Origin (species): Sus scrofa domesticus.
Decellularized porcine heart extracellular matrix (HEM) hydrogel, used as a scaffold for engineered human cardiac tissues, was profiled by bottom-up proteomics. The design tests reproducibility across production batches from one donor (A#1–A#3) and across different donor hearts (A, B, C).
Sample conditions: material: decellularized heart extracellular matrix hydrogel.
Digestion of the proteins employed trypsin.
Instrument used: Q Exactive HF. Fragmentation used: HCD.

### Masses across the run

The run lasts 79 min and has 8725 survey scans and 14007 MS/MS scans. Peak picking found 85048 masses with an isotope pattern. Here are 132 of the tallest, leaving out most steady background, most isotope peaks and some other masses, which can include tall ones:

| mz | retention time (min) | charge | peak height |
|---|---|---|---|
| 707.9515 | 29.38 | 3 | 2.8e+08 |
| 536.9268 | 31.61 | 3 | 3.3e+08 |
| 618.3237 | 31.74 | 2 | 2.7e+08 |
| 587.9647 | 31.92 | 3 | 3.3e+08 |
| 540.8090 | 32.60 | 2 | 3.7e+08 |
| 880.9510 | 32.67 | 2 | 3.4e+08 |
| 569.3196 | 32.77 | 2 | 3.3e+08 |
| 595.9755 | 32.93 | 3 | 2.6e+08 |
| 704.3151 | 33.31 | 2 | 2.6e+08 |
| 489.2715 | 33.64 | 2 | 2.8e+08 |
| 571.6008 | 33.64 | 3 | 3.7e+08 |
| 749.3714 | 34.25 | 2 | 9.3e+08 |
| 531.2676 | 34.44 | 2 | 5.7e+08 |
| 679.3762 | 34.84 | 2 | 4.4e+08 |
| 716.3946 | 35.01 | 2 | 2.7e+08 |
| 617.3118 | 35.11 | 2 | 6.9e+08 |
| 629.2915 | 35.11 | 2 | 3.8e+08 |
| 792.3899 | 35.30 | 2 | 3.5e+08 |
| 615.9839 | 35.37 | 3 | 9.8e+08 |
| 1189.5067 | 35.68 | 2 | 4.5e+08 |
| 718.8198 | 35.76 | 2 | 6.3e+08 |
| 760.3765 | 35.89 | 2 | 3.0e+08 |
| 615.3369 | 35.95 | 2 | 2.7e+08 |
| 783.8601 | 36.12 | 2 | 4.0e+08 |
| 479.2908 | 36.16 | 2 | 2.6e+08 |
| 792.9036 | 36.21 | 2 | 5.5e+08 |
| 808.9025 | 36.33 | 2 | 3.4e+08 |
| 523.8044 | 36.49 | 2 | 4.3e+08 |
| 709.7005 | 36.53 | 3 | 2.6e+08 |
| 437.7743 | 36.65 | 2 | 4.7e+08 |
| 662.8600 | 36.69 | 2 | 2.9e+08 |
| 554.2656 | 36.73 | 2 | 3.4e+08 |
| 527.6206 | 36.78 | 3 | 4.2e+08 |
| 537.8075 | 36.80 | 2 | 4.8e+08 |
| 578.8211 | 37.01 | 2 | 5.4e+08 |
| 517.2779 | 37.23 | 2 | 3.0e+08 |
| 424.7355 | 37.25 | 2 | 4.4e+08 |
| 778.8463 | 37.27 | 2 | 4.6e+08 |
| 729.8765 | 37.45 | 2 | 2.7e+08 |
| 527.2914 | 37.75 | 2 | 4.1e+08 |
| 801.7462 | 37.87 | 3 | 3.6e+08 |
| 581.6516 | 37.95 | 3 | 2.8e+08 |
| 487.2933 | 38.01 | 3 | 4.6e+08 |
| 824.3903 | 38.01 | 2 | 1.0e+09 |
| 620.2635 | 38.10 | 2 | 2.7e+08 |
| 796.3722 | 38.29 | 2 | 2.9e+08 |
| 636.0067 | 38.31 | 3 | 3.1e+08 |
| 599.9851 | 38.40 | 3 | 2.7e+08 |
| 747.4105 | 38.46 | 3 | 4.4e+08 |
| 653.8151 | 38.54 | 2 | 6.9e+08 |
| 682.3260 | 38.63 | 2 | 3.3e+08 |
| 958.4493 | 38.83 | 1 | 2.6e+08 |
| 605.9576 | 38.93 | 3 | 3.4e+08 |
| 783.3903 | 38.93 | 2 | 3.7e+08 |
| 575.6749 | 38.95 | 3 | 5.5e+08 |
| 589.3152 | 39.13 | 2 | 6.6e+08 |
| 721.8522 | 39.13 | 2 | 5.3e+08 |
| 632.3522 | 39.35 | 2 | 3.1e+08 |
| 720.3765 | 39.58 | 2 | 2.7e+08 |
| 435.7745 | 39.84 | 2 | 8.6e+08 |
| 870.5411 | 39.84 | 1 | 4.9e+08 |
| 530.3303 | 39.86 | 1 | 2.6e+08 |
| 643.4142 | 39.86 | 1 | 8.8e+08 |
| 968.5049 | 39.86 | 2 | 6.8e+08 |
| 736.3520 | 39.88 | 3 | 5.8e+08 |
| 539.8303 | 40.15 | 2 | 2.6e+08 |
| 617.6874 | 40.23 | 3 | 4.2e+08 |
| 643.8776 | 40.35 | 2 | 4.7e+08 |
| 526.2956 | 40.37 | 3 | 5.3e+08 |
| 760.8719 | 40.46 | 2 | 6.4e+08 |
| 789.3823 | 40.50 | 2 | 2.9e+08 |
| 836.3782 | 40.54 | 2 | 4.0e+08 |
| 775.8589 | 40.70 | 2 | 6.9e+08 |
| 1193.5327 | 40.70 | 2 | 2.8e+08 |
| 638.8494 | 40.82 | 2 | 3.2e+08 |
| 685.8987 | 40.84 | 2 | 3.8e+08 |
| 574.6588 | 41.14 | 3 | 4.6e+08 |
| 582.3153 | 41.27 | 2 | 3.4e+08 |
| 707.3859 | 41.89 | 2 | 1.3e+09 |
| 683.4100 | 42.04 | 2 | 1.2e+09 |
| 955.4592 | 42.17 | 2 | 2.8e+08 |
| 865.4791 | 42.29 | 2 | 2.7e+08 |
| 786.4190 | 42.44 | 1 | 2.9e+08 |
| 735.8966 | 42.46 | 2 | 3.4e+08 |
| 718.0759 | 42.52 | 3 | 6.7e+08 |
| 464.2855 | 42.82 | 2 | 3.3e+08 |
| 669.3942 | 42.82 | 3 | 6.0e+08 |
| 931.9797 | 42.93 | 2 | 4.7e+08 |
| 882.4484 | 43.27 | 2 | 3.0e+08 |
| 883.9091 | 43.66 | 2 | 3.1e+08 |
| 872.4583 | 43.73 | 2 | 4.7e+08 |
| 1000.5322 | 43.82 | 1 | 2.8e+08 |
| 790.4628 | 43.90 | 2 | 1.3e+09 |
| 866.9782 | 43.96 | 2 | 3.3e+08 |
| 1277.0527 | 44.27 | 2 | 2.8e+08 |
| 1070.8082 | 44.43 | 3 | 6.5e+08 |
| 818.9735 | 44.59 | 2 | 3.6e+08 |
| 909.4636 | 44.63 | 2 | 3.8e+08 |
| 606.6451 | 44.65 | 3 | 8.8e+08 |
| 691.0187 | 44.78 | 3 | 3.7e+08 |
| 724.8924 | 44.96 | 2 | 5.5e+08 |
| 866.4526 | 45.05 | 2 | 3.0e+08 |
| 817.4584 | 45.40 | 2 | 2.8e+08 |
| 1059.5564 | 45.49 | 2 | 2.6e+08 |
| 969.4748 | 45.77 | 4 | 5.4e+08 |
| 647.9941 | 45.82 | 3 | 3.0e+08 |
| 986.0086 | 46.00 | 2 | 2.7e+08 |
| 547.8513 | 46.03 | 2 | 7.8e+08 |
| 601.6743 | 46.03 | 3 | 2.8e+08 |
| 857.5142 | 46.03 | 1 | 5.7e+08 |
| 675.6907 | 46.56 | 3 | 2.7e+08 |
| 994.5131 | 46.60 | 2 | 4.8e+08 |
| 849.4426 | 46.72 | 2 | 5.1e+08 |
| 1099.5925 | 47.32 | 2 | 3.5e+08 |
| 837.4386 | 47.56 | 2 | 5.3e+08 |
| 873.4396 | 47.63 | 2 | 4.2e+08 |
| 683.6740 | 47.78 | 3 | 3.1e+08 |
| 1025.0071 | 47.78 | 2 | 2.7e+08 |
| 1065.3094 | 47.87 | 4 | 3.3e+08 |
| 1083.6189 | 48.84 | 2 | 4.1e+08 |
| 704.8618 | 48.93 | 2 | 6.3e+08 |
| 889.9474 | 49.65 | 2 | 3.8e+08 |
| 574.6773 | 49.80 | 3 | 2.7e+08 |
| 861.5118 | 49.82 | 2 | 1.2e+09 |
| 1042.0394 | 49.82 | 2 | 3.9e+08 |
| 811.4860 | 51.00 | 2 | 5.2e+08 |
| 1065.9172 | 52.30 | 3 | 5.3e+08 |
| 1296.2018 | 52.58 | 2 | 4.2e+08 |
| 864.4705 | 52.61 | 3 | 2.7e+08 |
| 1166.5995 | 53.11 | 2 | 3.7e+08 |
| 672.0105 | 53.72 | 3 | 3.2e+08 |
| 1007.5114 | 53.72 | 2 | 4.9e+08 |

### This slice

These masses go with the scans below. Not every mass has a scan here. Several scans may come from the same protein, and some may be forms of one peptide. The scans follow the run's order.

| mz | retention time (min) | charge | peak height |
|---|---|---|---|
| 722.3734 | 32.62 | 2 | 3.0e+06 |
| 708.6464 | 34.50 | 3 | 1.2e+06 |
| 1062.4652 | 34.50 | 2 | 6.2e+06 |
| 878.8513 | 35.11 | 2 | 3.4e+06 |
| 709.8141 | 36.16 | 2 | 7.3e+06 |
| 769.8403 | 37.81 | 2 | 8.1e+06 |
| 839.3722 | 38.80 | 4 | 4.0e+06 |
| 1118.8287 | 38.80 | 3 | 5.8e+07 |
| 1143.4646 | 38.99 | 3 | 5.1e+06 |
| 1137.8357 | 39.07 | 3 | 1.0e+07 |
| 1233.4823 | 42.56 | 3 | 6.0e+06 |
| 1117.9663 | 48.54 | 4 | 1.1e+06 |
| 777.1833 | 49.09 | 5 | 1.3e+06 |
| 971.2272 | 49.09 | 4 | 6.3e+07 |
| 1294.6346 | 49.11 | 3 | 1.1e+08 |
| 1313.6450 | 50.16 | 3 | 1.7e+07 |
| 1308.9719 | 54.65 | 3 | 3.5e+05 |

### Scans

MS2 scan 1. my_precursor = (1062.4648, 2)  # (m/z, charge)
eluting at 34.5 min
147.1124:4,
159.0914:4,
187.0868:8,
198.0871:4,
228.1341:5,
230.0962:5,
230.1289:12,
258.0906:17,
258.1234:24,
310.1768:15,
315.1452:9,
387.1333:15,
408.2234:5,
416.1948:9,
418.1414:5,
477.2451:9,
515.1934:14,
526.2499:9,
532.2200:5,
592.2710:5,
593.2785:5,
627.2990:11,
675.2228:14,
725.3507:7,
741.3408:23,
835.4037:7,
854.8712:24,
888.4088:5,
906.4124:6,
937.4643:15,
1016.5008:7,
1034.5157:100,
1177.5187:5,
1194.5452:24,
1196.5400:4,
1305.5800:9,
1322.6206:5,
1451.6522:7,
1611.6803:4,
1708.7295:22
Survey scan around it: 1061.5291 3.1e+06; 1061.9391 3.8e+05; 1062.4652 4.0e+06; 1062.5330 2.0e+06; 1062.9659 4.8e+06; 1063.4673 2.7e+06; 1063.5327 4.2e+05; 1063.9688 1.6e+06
Peak labels:
* 147.1124 = y1 +K
* 310.1768 = y2 +Y
* 526.2499 = y4 +SE
* 627.2990 = y5 +T
* 741.3408 = y6 +N
* 937.4643 = y8 +PV
* 1034.5157 = y9 +P
* 1194.5452 = y10 +C(cam)
* 1451.6522 = y12 +EQ
* 1611.6803 = y13 +C(cam)
* 1708.7295 = y14 +P
* 854.8712 = y14^2
* 258.1234 = b2 +AW
* 315.1452 = b3 +G
* 416.1948 = b4 +T
* 1016.5008 = y9-H2O
* 1177.5187 = y10-NH3
* 1305.5800 = y11-NH3
* 230.1289 = a2
* 230.0962 = PC(cam)-CO internal
* 258.0906 = PC(cam) internal
* 387.1333 = PC(cam)E internal
* 408.2234 = PPVN internal
* 418.1414 = C(cam)EQ internal
* 515.1934 = PC(cam)EQ internal
* 675.2228 = PC(cam)EQC(cam) internal
* 159.0914 = W immonium
Assignment: AWGTPC(cam)EQC(cam)PPVNTSEYK, confident, 99%
Source protein: Fibrillin-1 (FBN1, Q9TV36)

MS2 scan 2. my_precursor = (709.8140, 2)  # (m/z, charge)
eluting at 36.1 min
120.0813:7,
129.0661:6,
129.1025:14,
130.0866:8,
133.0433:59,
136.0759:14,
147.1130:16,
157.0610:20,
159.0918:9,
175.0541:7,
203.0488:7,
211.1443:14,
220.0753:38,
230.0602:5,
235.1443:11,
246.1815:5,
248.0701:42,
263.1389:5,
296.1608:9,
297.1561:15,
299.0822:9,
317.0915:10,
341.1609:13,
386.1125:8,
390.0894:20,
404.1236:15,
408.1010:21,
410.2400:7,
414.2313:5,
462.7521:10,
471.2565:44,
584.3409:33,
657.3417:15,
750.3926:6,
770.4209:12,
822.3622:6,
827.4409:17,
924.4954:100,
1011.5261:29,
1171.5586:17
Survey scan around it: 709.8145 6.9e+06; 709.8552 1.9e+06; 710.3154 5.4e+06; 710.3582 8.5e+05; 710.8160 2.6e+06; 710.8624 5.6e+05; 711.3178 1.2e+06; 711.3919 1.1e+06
Peak labels:
* 147.1130 = y1 +K
* 414.2313 = y4 +D(-h2o)GI
* 471.2565 = y5 +G
* 584.3409 = y6 +I
* 770.4209 = y7 +W
* 827.4409 = y8 +G
* 924.4954 = y9 +P
* 462.7521 = y9^2
* 1011.5261 = y10 +S
* 1171.5586 = y11 +C(cam)
* 248.0701 = b2 +C(cam)S
* 408.1010 = b3 +C(cam)
* 129.1025 = y1-H2O
* 130.0866 = y1-NH3
* 230.0602 = b2-H2O
* 390.0894 = b3-H2O
* 133.0433 = a1
* 220.0753 = a2
* 341.1609 = PGW internal
* 159.0918 = W immonium
Assignment: C(cam)SC(cam)SPGWIGD(-h2o)GIK, probable, 85%
Source protein: Fibrillin-1 (FBN1, Q9TV36)

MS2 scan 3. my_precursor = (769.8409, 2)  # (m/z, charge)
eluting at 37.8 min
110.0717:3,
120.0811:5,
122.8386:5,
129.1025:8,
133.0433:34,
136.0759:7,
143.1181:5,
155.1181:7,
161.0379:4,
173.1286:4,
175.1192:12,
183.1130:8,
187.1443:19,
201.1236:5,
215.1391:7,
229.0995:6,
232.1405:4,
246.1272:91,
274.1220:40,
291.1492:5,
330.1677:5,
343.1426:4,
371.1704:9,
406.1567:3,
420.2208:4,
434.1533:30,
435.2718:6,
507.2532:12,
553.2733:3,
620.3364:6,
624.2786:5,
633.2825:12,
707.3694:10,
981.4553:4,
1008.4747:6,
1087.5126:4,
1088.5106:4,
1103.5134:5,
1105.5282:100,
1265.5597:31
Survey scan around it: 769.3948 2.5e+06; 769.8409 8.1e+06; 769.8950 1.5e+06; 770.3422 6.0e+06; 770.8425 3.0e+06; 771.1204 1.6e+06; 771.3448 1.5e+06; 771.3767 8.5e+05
Peak labels:
* 175.1192 = y1 +R
* 232.1405 = y2 +G
* 420.2208 = y4 +ST
* 507.2532 = y5 +S
* 620.3364 = y6 +L
* 707.3694 = y7 +S
* 1008.4747 = y10 +D(-h2o)GF
* 1105.5282 = y11 +P
* 553.2733 = y11^2
* 1265.5597 = y12 +C(cam)
* 633.2825 = y12^2
* 274.1220 = b2 +C(cam)L
* 434.1533 = b3 +C(cam)
* 1087.5126 = y11-H2O
* 1088.5106 = y11-NH3
* 624.2786 = y12-H2O^2
* 133.0433 = a1
* 246.1272 = a2
* 406.1567 = a3
* 173.1286 = SL-CO internal
* 183.1130 = SL-H2O internal
* 201.1236 = SL internal
* 120.0811 = F immonium
Assignment: C(cam)LC(cam)PD(-h2o)GFSLSSTGR, probable, 85%
Source protein: Fibrillin-1 (FBN1, Q9TV36)

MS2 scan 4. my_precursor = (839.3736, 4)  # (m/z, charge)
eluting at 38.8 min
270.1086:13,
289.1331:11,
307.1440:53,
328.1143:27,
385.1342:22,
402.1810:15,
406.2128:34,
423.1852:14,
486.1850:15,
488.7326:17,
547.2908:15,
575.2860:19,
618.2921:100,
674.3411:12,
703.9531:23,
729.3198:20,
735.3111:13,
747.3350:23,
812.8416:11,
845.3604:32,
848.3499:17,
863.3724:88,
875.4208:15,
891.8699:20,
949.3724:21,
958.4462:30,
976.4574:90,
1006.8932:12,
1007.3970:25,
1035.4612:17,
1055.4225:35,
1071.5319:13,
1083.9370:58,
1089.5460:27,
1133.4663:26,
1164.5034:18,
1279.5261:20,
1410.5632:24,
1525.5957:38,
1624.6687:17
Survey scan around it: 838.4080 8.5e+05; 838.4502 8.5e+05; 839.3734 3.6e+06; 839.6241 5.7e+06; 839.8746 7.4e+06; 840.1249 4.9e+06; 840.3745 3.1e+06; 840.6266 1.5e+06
Peak labels:
* 307.1440 = y2 +C(cam)K
* 406.2128 = y3 +V
* 618.2921 = y5 +PD
* 747.3350 = y6 +E
* 875.4208 = y7 +K
* 1035.4612 = y8 +C(cam)
* 1164.5034 = y9 +E
* 1279.5261 = y10 +D
* 1410.5632 = y11 +M
* 1525.5957 = y12 +D
* 1624.6687 = y13 +V
* 812.8416 = y13^2
* 848.3499 = y14^2 +A
* 891.8699 = y15^2 +S
* 1006.8932 = y17^2 +DD
* 1055.4225 = y18^2 +P
* 703.9531 = y18^3
* 1083.9370 = y19^2 +G
* 1133.4663 = y20^2 +V
* 402.1810 = b3 +QIC(cam)
* 863.3724 = b8
* 976.4574 = b9 +I
* 1089.5460 = b10 +I
* 289.1331 = y2-H2O
* 729.3198 = y6-H2O
* 845.3604 = b8-H2O
* 958.4462 = b9-H2O
* 1071.5319 = b10-H2O
* 270.1086 = GPD internal
* 328.1143 = PDD internal
* 385.1342 = GPDD internal
* 486.1850 = PDDSA internal
* 575.2860 = PYGSGI internal
* 1007.3970 = y17^2 iso1
Assignment: QIC(cam)PYGSGIIVGPDDSAVDMDEC(cam)KEPDVC(cam)K, confident, 99%
Source protein: Fibrillin-1 (FBN1, Q9TV36)

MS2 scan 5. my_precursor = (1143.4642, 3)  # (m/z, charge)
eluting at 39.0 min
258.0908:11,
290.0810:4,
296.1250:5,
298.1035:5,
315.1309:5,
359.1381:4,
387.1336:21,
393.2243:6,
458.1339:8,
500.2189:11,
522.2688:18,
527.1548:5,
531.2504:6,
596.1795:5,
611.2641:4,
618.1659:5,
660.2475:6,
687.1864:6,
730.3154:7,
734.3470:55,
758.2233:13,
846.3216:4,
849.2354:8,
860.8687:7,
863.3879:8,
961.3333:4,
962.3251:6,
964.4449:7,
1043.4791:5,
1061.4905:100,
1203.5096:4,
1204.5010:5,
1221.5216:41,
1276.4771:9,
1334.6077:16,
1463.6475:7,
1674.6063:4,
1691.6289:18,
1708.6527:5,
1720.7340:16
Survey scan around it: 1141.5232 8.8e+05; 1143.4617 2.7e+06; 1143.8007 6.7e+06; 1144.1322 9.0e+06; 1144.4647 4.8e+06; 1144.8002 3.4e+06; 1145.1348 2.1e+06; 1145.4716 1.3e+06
Peak labels: none
Assignment: not identified

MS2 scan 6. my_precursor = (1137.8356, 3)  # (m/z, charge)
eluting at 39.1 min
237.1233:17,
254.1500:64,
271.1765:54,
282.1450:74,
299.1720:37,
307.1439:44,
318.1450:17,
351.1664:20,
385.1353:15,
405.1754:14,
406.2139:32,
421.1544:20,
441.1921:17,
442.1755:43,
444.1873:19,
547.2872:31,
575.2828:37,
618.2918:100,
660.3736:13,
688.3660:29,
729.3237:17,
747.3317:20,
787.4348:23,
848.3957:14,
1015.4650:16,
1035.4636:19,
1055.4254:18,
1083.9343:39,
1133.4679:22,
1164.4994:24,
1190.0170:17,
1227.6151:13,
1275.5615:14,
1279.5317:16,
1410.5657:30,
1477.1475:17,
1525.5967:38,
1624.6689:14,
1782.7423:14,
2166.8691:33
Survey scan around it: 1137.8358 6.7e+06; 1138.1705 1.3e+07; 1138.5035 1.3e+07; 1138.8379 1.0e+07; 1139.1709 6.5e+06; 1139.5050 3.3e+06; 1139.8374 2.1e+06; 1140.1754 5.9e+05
Peak labels: none
Assignment: no confident match

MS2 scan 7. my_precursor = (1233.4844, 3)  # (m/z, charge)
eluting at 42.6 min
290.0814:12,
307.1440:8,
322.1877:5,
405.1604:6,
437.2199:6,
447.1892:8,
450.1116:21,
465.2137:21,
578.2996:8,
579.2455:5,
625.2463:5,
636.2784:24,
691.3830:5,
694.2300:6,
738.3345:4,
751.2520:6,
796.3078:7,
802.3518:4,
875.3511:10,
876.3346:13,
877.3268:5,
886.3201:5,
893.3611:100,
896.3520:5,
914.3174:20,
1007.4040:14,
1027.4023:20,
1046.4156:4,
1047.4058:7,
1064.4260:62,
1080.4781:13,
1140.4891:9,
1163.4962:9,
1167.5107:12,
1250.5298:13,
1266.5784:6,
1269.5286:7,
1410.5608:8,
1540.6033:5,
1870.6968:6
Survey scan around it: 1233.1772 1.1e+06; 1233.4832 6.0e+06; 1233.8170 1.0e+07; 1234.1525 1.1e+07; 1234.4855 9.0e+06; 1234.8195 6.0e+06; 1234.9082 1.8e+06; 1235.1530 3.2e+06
Peak labels:
* 307.1440 = y2 +C(cam)K
* 465.2137 = y4 +GT
* 636.2784 = y6 +GN
* 796.3078 = y7 +C(cam)
* 893.3611 = y8 +P
* 447.1892 = y8^2
* 1007.4040 = y9 +N
* 1064.4260 = y10 +G
* 1163.4962 = y11 +V
* 1250.5298 = y12 +S
* 1410.5608 = y13 +C(cam)
* 1870.6968 = y17
* 290.0814 = b2 +C(cam)E
* 450.1116 = b3 +C(cam)
* 694.2300 = b5 +PF
* 751.2520 = b6 +G
* 914.3174 = b7 +Y
* 1027.4023 = b8 +I
* 1140.4891 = b9 +L
* 1269.5286 = b10 +E
* 875.3511 = y8-H2O
* 876.3346 = y8-NH3
* 1046.4156 = y10-H2O
* 1047.4058 = y10-NH3
* 886.3201 = a7
* 405.1604 = C(cam)PF internal
* 578.2996 = PFGYI internal
* 691.3830 = PFGYIL internal
Assignment: C(cam)EC(cam)PFGYILEGNEC(cam)VDTDEC(cam)SVGNPC(cam)GNGTC(cam)K, confident, 99%
Source protein: Fibrillin-1 (FBN1, Q9TV36)

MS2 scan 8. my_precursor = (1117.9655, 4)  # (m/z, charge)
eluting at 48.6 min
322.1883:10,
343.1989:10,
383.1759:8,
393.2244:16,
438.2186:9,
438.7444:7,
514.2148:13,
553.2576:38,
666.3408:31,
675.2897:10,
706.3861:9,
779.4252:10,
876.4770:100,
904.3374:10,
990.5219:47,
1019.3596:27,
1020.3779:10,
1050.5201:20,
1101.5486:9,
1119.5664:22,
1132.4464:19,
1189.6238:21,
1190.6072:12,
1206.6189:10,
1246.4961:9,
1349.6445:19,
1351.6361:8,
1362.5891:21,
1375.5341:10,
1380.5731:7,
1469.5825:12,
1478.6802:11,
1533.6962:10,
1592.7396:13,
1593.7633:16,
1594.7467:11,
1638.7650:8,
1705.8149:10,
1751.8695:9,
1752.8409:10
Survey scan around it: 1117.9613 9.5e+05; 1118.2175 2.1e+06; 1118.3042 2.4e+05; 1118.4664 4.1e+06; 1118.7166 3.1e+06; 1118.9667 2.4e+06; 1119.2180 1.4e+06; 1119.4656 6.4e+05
Peak labels:
* 322.1883 = y2 +FR
* 393.2244 = y3 +A
* 553.2576 = y4 +C(cam)
* 666.3408 = y5 +L
* 779.4252 = y6 +L
* 876.4770 = y7 +P
* 438.7444 = y7^2
* 990.5219 = y8 +N
* 1189.6238 = y10 +AQ
* 1349.6445 = y11 +C(cam)
* 1478.6802 = y12 +E
* 1592.7396 = y13 +N
* 1705.8149 = y14 +I
* 1101.5486 = y9-NH3
* 383.1759 = PGPM internal
Assignment: NVIGGFEC(cam)TC(cam)EEGFEPGPMM(ox)TC(cam)EDINEC(cam)AQNPLLC(cam)AFR, possible, 45%; NVIGGFEC(cam)TC(cam)EEGFEPGPM(ox)MTC(cam)EDINEC(cam)AQNPLLC(cam)AFR, possible, 45%
The site of the modification is ambiguous.
Source protein: Fibrillin-1 (FBN1, Q9TV36)

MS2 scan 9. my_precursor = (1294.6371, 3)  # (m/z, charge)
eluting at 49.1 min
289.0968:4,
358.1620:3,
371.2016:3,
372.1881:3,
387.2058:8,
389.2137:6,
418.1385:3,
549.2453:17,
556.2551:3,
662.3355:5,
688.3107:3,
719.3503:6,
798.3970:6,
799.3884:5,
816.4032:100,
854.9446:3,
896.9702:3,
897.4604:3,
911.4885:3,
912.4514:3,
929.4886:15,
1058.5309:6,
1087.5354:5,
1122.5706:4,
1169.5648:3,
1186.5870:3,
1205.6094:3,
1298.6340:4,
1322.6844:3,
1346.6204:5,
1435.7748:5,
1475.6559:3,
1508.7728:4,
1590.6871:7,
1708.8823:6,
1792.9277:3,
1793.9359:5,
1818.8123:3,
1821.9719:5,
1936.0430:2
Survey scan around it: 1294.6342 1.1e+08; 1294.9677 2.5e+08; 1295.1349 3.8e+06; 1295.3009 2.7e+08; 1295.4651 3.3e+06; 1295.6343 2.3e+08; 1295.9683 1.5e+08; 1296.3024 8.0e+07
Peak labels:
* 389.2137 = y4
* 549.2453 = y5 +C(cam)
* 662.3355 = y6 +L
* 719.3503 = y7 +G
* 816.4032 = y8 +P
* 929.4886 = y9 +L
* 1058.5309 = y10 +E
* 1186.5870 = y11 +Q
* 1346.6204 = y12 +C(cam)
* 1475.6559 = y13 +E
* 1590.6871 = y14 +D
* 1818.8123 = y16 +DI
* 387.2058 = b3 +ILC(cam)
* 1087.5354 = b10
* 1298.6340 = b12 +PN
* 1508.7728 = b14 +PI
* 1708.8823 = b16 +TV
* 854.9446 = b16^2
* 1821.9719 = b17 +I
* 911.4885 = b17^2
* 371.2016 = y4-H2O
* 372.1881 = y4-NH3
* 1169.5648 = y11-NH3
* 289.0968 = C(cam)Q internal
* 358.1620 = LED internal
* 418.1385 = EC(cam)Q internal
* 556.2551 = PGLC(cam)Q internal
Assignment: ILC(cam)PGGEGFRPNPITVILEDIDEC(cam)QELPGLC(cam)QGGK, confident, 99%
Source protein: Fibrillin-1 (FBN1, Q9TV36)

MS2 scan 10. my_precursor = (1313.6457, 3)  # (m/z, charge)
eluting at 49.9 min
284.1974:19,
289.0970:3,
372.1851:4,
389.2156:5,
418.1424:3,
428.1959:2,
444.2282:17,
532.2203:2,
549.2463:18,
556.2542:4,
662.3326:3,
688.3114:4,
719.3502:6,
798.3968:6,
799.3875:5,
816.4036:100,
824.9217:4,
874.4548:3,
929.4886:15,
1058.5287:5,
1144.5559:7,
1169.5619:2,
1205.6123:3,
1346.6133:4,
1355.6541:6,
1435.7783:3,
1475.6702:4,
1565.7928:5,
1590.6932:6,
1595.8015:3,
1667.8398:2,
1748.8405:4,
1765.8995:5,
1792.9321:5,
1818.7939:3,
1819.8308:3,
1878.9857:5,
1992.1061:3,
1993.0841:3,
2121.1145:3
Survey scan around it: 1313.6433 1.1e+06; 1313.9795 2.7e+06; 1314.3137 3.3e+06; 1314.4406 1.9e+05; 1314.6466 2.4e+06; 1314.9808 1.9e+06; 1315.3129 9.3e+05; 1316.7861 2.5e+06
Compared with scan 9, this peptide measures about 57.03 Da heavier. Recurring here: scan 9's y7, y8, y9, y10, y12, y13, y14 and y16. Shifted by that mass: scan 9's b3 to 444.2282, b10 to 1144.5559, b12 to 1355.6541, b14 to 1565.7928, b16 to 1765.8995.
Peak labels:
* 389.2156 = y4
* 549.2463 = y5 +C(cam)
* 662.3326 = y6 +L
* 719.3502 = y7 +G
* 816.4036 = y8 +P
* 929.4886 = y9 +L
* 1058.5287 = y10 +E
* 1346.6133 = y12 +C(cam)Q
* 1475.6702 = y13 +E
* 1590.6932 = y14 +D
* 1818.7939 = y16 +DI
* 284.1974 = b2 +(cam)-IL
* 444.2282 = b3 +C(cam)
* 1144.5559 = b10
* 1355.6541 = b12 +PN
* 1565.7928 = b14 +PI
* 1765.8995 = b16 +TV
* 1878.9857 = b17 +I
* 2121.1145 = b19 +LE
* 372.1851 = y4-NH3
* 532.2203 = y5-NH3
* 799.3875 = y8-NH3
* 1169.5619 = y11-NH3
* 1819.8308 = y33-NH3^2
* 824.9217 = b15-H2O^2
* 874.4548 = b16-H2O^2
* 289.0970 = C(cam)Q internal
* 418.1424 = EC(cam)Q internal
* 428.1959 = LC(cam)PG internal
* 556.2542 = PGLC(cam)Q internal
Assignment: (cam)-ILC(cam)PGGEGFRPNPITVILEDIDEC(cam)QELPGLC(cam)QGGK, likely, 75%
Source protein: Fibrillin-1 (FBN1, Q9TV36), if the peptide is right

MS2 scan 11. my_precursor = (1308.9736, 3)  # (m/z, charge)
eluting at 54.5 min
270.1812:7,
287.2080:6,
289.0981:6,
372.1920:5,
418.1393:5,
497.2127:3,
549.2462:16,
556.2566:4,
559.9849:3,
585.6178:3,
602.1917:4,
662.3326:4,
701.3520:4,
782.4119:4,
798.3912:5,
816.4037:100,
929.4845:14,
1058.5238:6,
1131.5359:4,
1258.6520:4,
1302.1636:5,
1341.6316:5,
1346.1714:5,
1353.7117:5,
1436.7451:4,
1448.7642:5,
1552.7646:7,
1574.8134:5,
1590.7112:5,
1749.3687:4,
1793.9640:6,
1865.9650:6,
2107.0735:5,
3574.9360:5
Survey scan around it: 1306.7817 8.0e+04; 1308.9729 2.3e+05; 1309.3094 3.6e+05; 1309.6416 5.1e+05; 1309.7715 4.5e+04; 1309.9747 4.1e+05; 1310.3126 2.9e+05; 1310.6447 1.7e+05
Peak labels:
* 549.2462 = y5
* 662.3326 = y6 +L
* 816.4037 = y8 +PG
* 929.4845 = y9 +L
* 1058.5238 = y10 +E
* 1590.7112 = y14
* 270.1812 = b2 +(carb)-IL
* 1341.6316 = b12
* 2107.0735 = b19
* 372.1920 = y4-NH3
* 289.0981 = C(cam)Q internal
* 418.1393 = EC(cam)Q internal
* 556.2566 = PGLC(cam)Q internal
Assignment: (carb)-ILC(cam)PGGEGFRPNPITVILEDIDEC(cam)QELPGLC(cam)QGGK, unlikely, 35%
Source protein: Fibrillin-1 (FBN1, Q9TV36), if the peptide is right

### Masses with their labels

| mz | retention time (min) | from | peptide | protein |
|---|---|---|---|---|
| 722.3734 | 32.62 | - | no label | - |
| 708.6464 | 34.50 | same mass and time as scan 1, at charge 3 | AWGTPC(cam)EQC(cam)PPVNTSEYK | FBN1 |
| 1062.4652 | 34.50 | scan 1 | AWGTPC(cam)EQC(cam)PPVNTSEYK | FBN1 |
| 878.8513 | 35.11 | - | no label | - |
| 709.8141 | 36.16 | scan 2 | C(cam)SC(cam)SPGWIGD(-h2o)GIK | FBN1 |
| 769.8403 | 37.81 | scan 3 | C(cam)LC(cam)PD(-h2o)GFSLSSTGR | FBN1 |
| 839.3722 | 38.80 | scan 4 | QIC(cam)PYGSGIIVGPDDSAVDMDEC(cam)KEPDVC(cam)K | FBN1 |
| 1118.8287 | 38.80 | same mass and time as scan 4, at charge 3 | QIC(cam)PYGSGIIVGPDDSAVDMDEC(cam)KEPDVC(cam)K | FBN1 |
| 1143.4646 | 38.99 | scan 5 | no label | - |
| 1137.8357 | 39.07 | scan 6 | no label | - |
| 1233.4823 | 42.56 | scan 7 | C(cam)EC(cam)PFGYILEGNEC(cam)VDTDEC(cam)SVGNPC(cam)GNGTC(cam)K | FBN1 |
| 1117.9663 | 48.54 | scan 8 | NVIGGFEC(cam)TC(cam)EEGFEPGPMM(ox)TC(cam)EDINEC(cam)AQNPLLC(cam)AFR (site uncertain) | FBN1 |
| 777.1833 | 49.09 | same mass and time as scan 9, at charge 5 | ILC(cam)PGGEGFRPNPITVILEDIDEC(cam)QELPGLC(cam)QGGK | FBN1 |
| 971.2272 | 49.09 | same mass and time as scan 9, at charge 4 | ILC(cam)PGGEGFRPNPITVILEDIDEC(cam)QELPGLC(cam)QGGK | FBN1 |
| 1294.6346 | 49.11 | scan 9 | ILC(cam)PGGEGFRPNPITVILEDIDEC(cam)QELPGLC(cam)QGGK | FBN1 |
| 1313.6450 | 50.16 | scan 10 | (cam)-ILC(cam)PGGEGFRPNPITVILEDIDEC(cam)QELPGLC(cam)QGGK (uncertain) | FBN1, if the peptide is right |
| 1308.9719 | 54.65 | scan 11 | (carb)-ILC(cam)PGGEGFRPNPITVILEDIDEC(cam)QELPGLC(cam)QGGK (only a guess) | FBN1, if the peptide is right |

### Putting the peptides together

- Scans 1, 2, 3, 4, 7, 8 and 9: 7 peptides of Fibrillin-1 (FBN1, Q9TV36). These scans cover residues 1348-1360, 1569-1621, 2038-2051, 2109-2138 and 2151-2220 of its 2871 residues. Scans 10 and 11 may belong here too.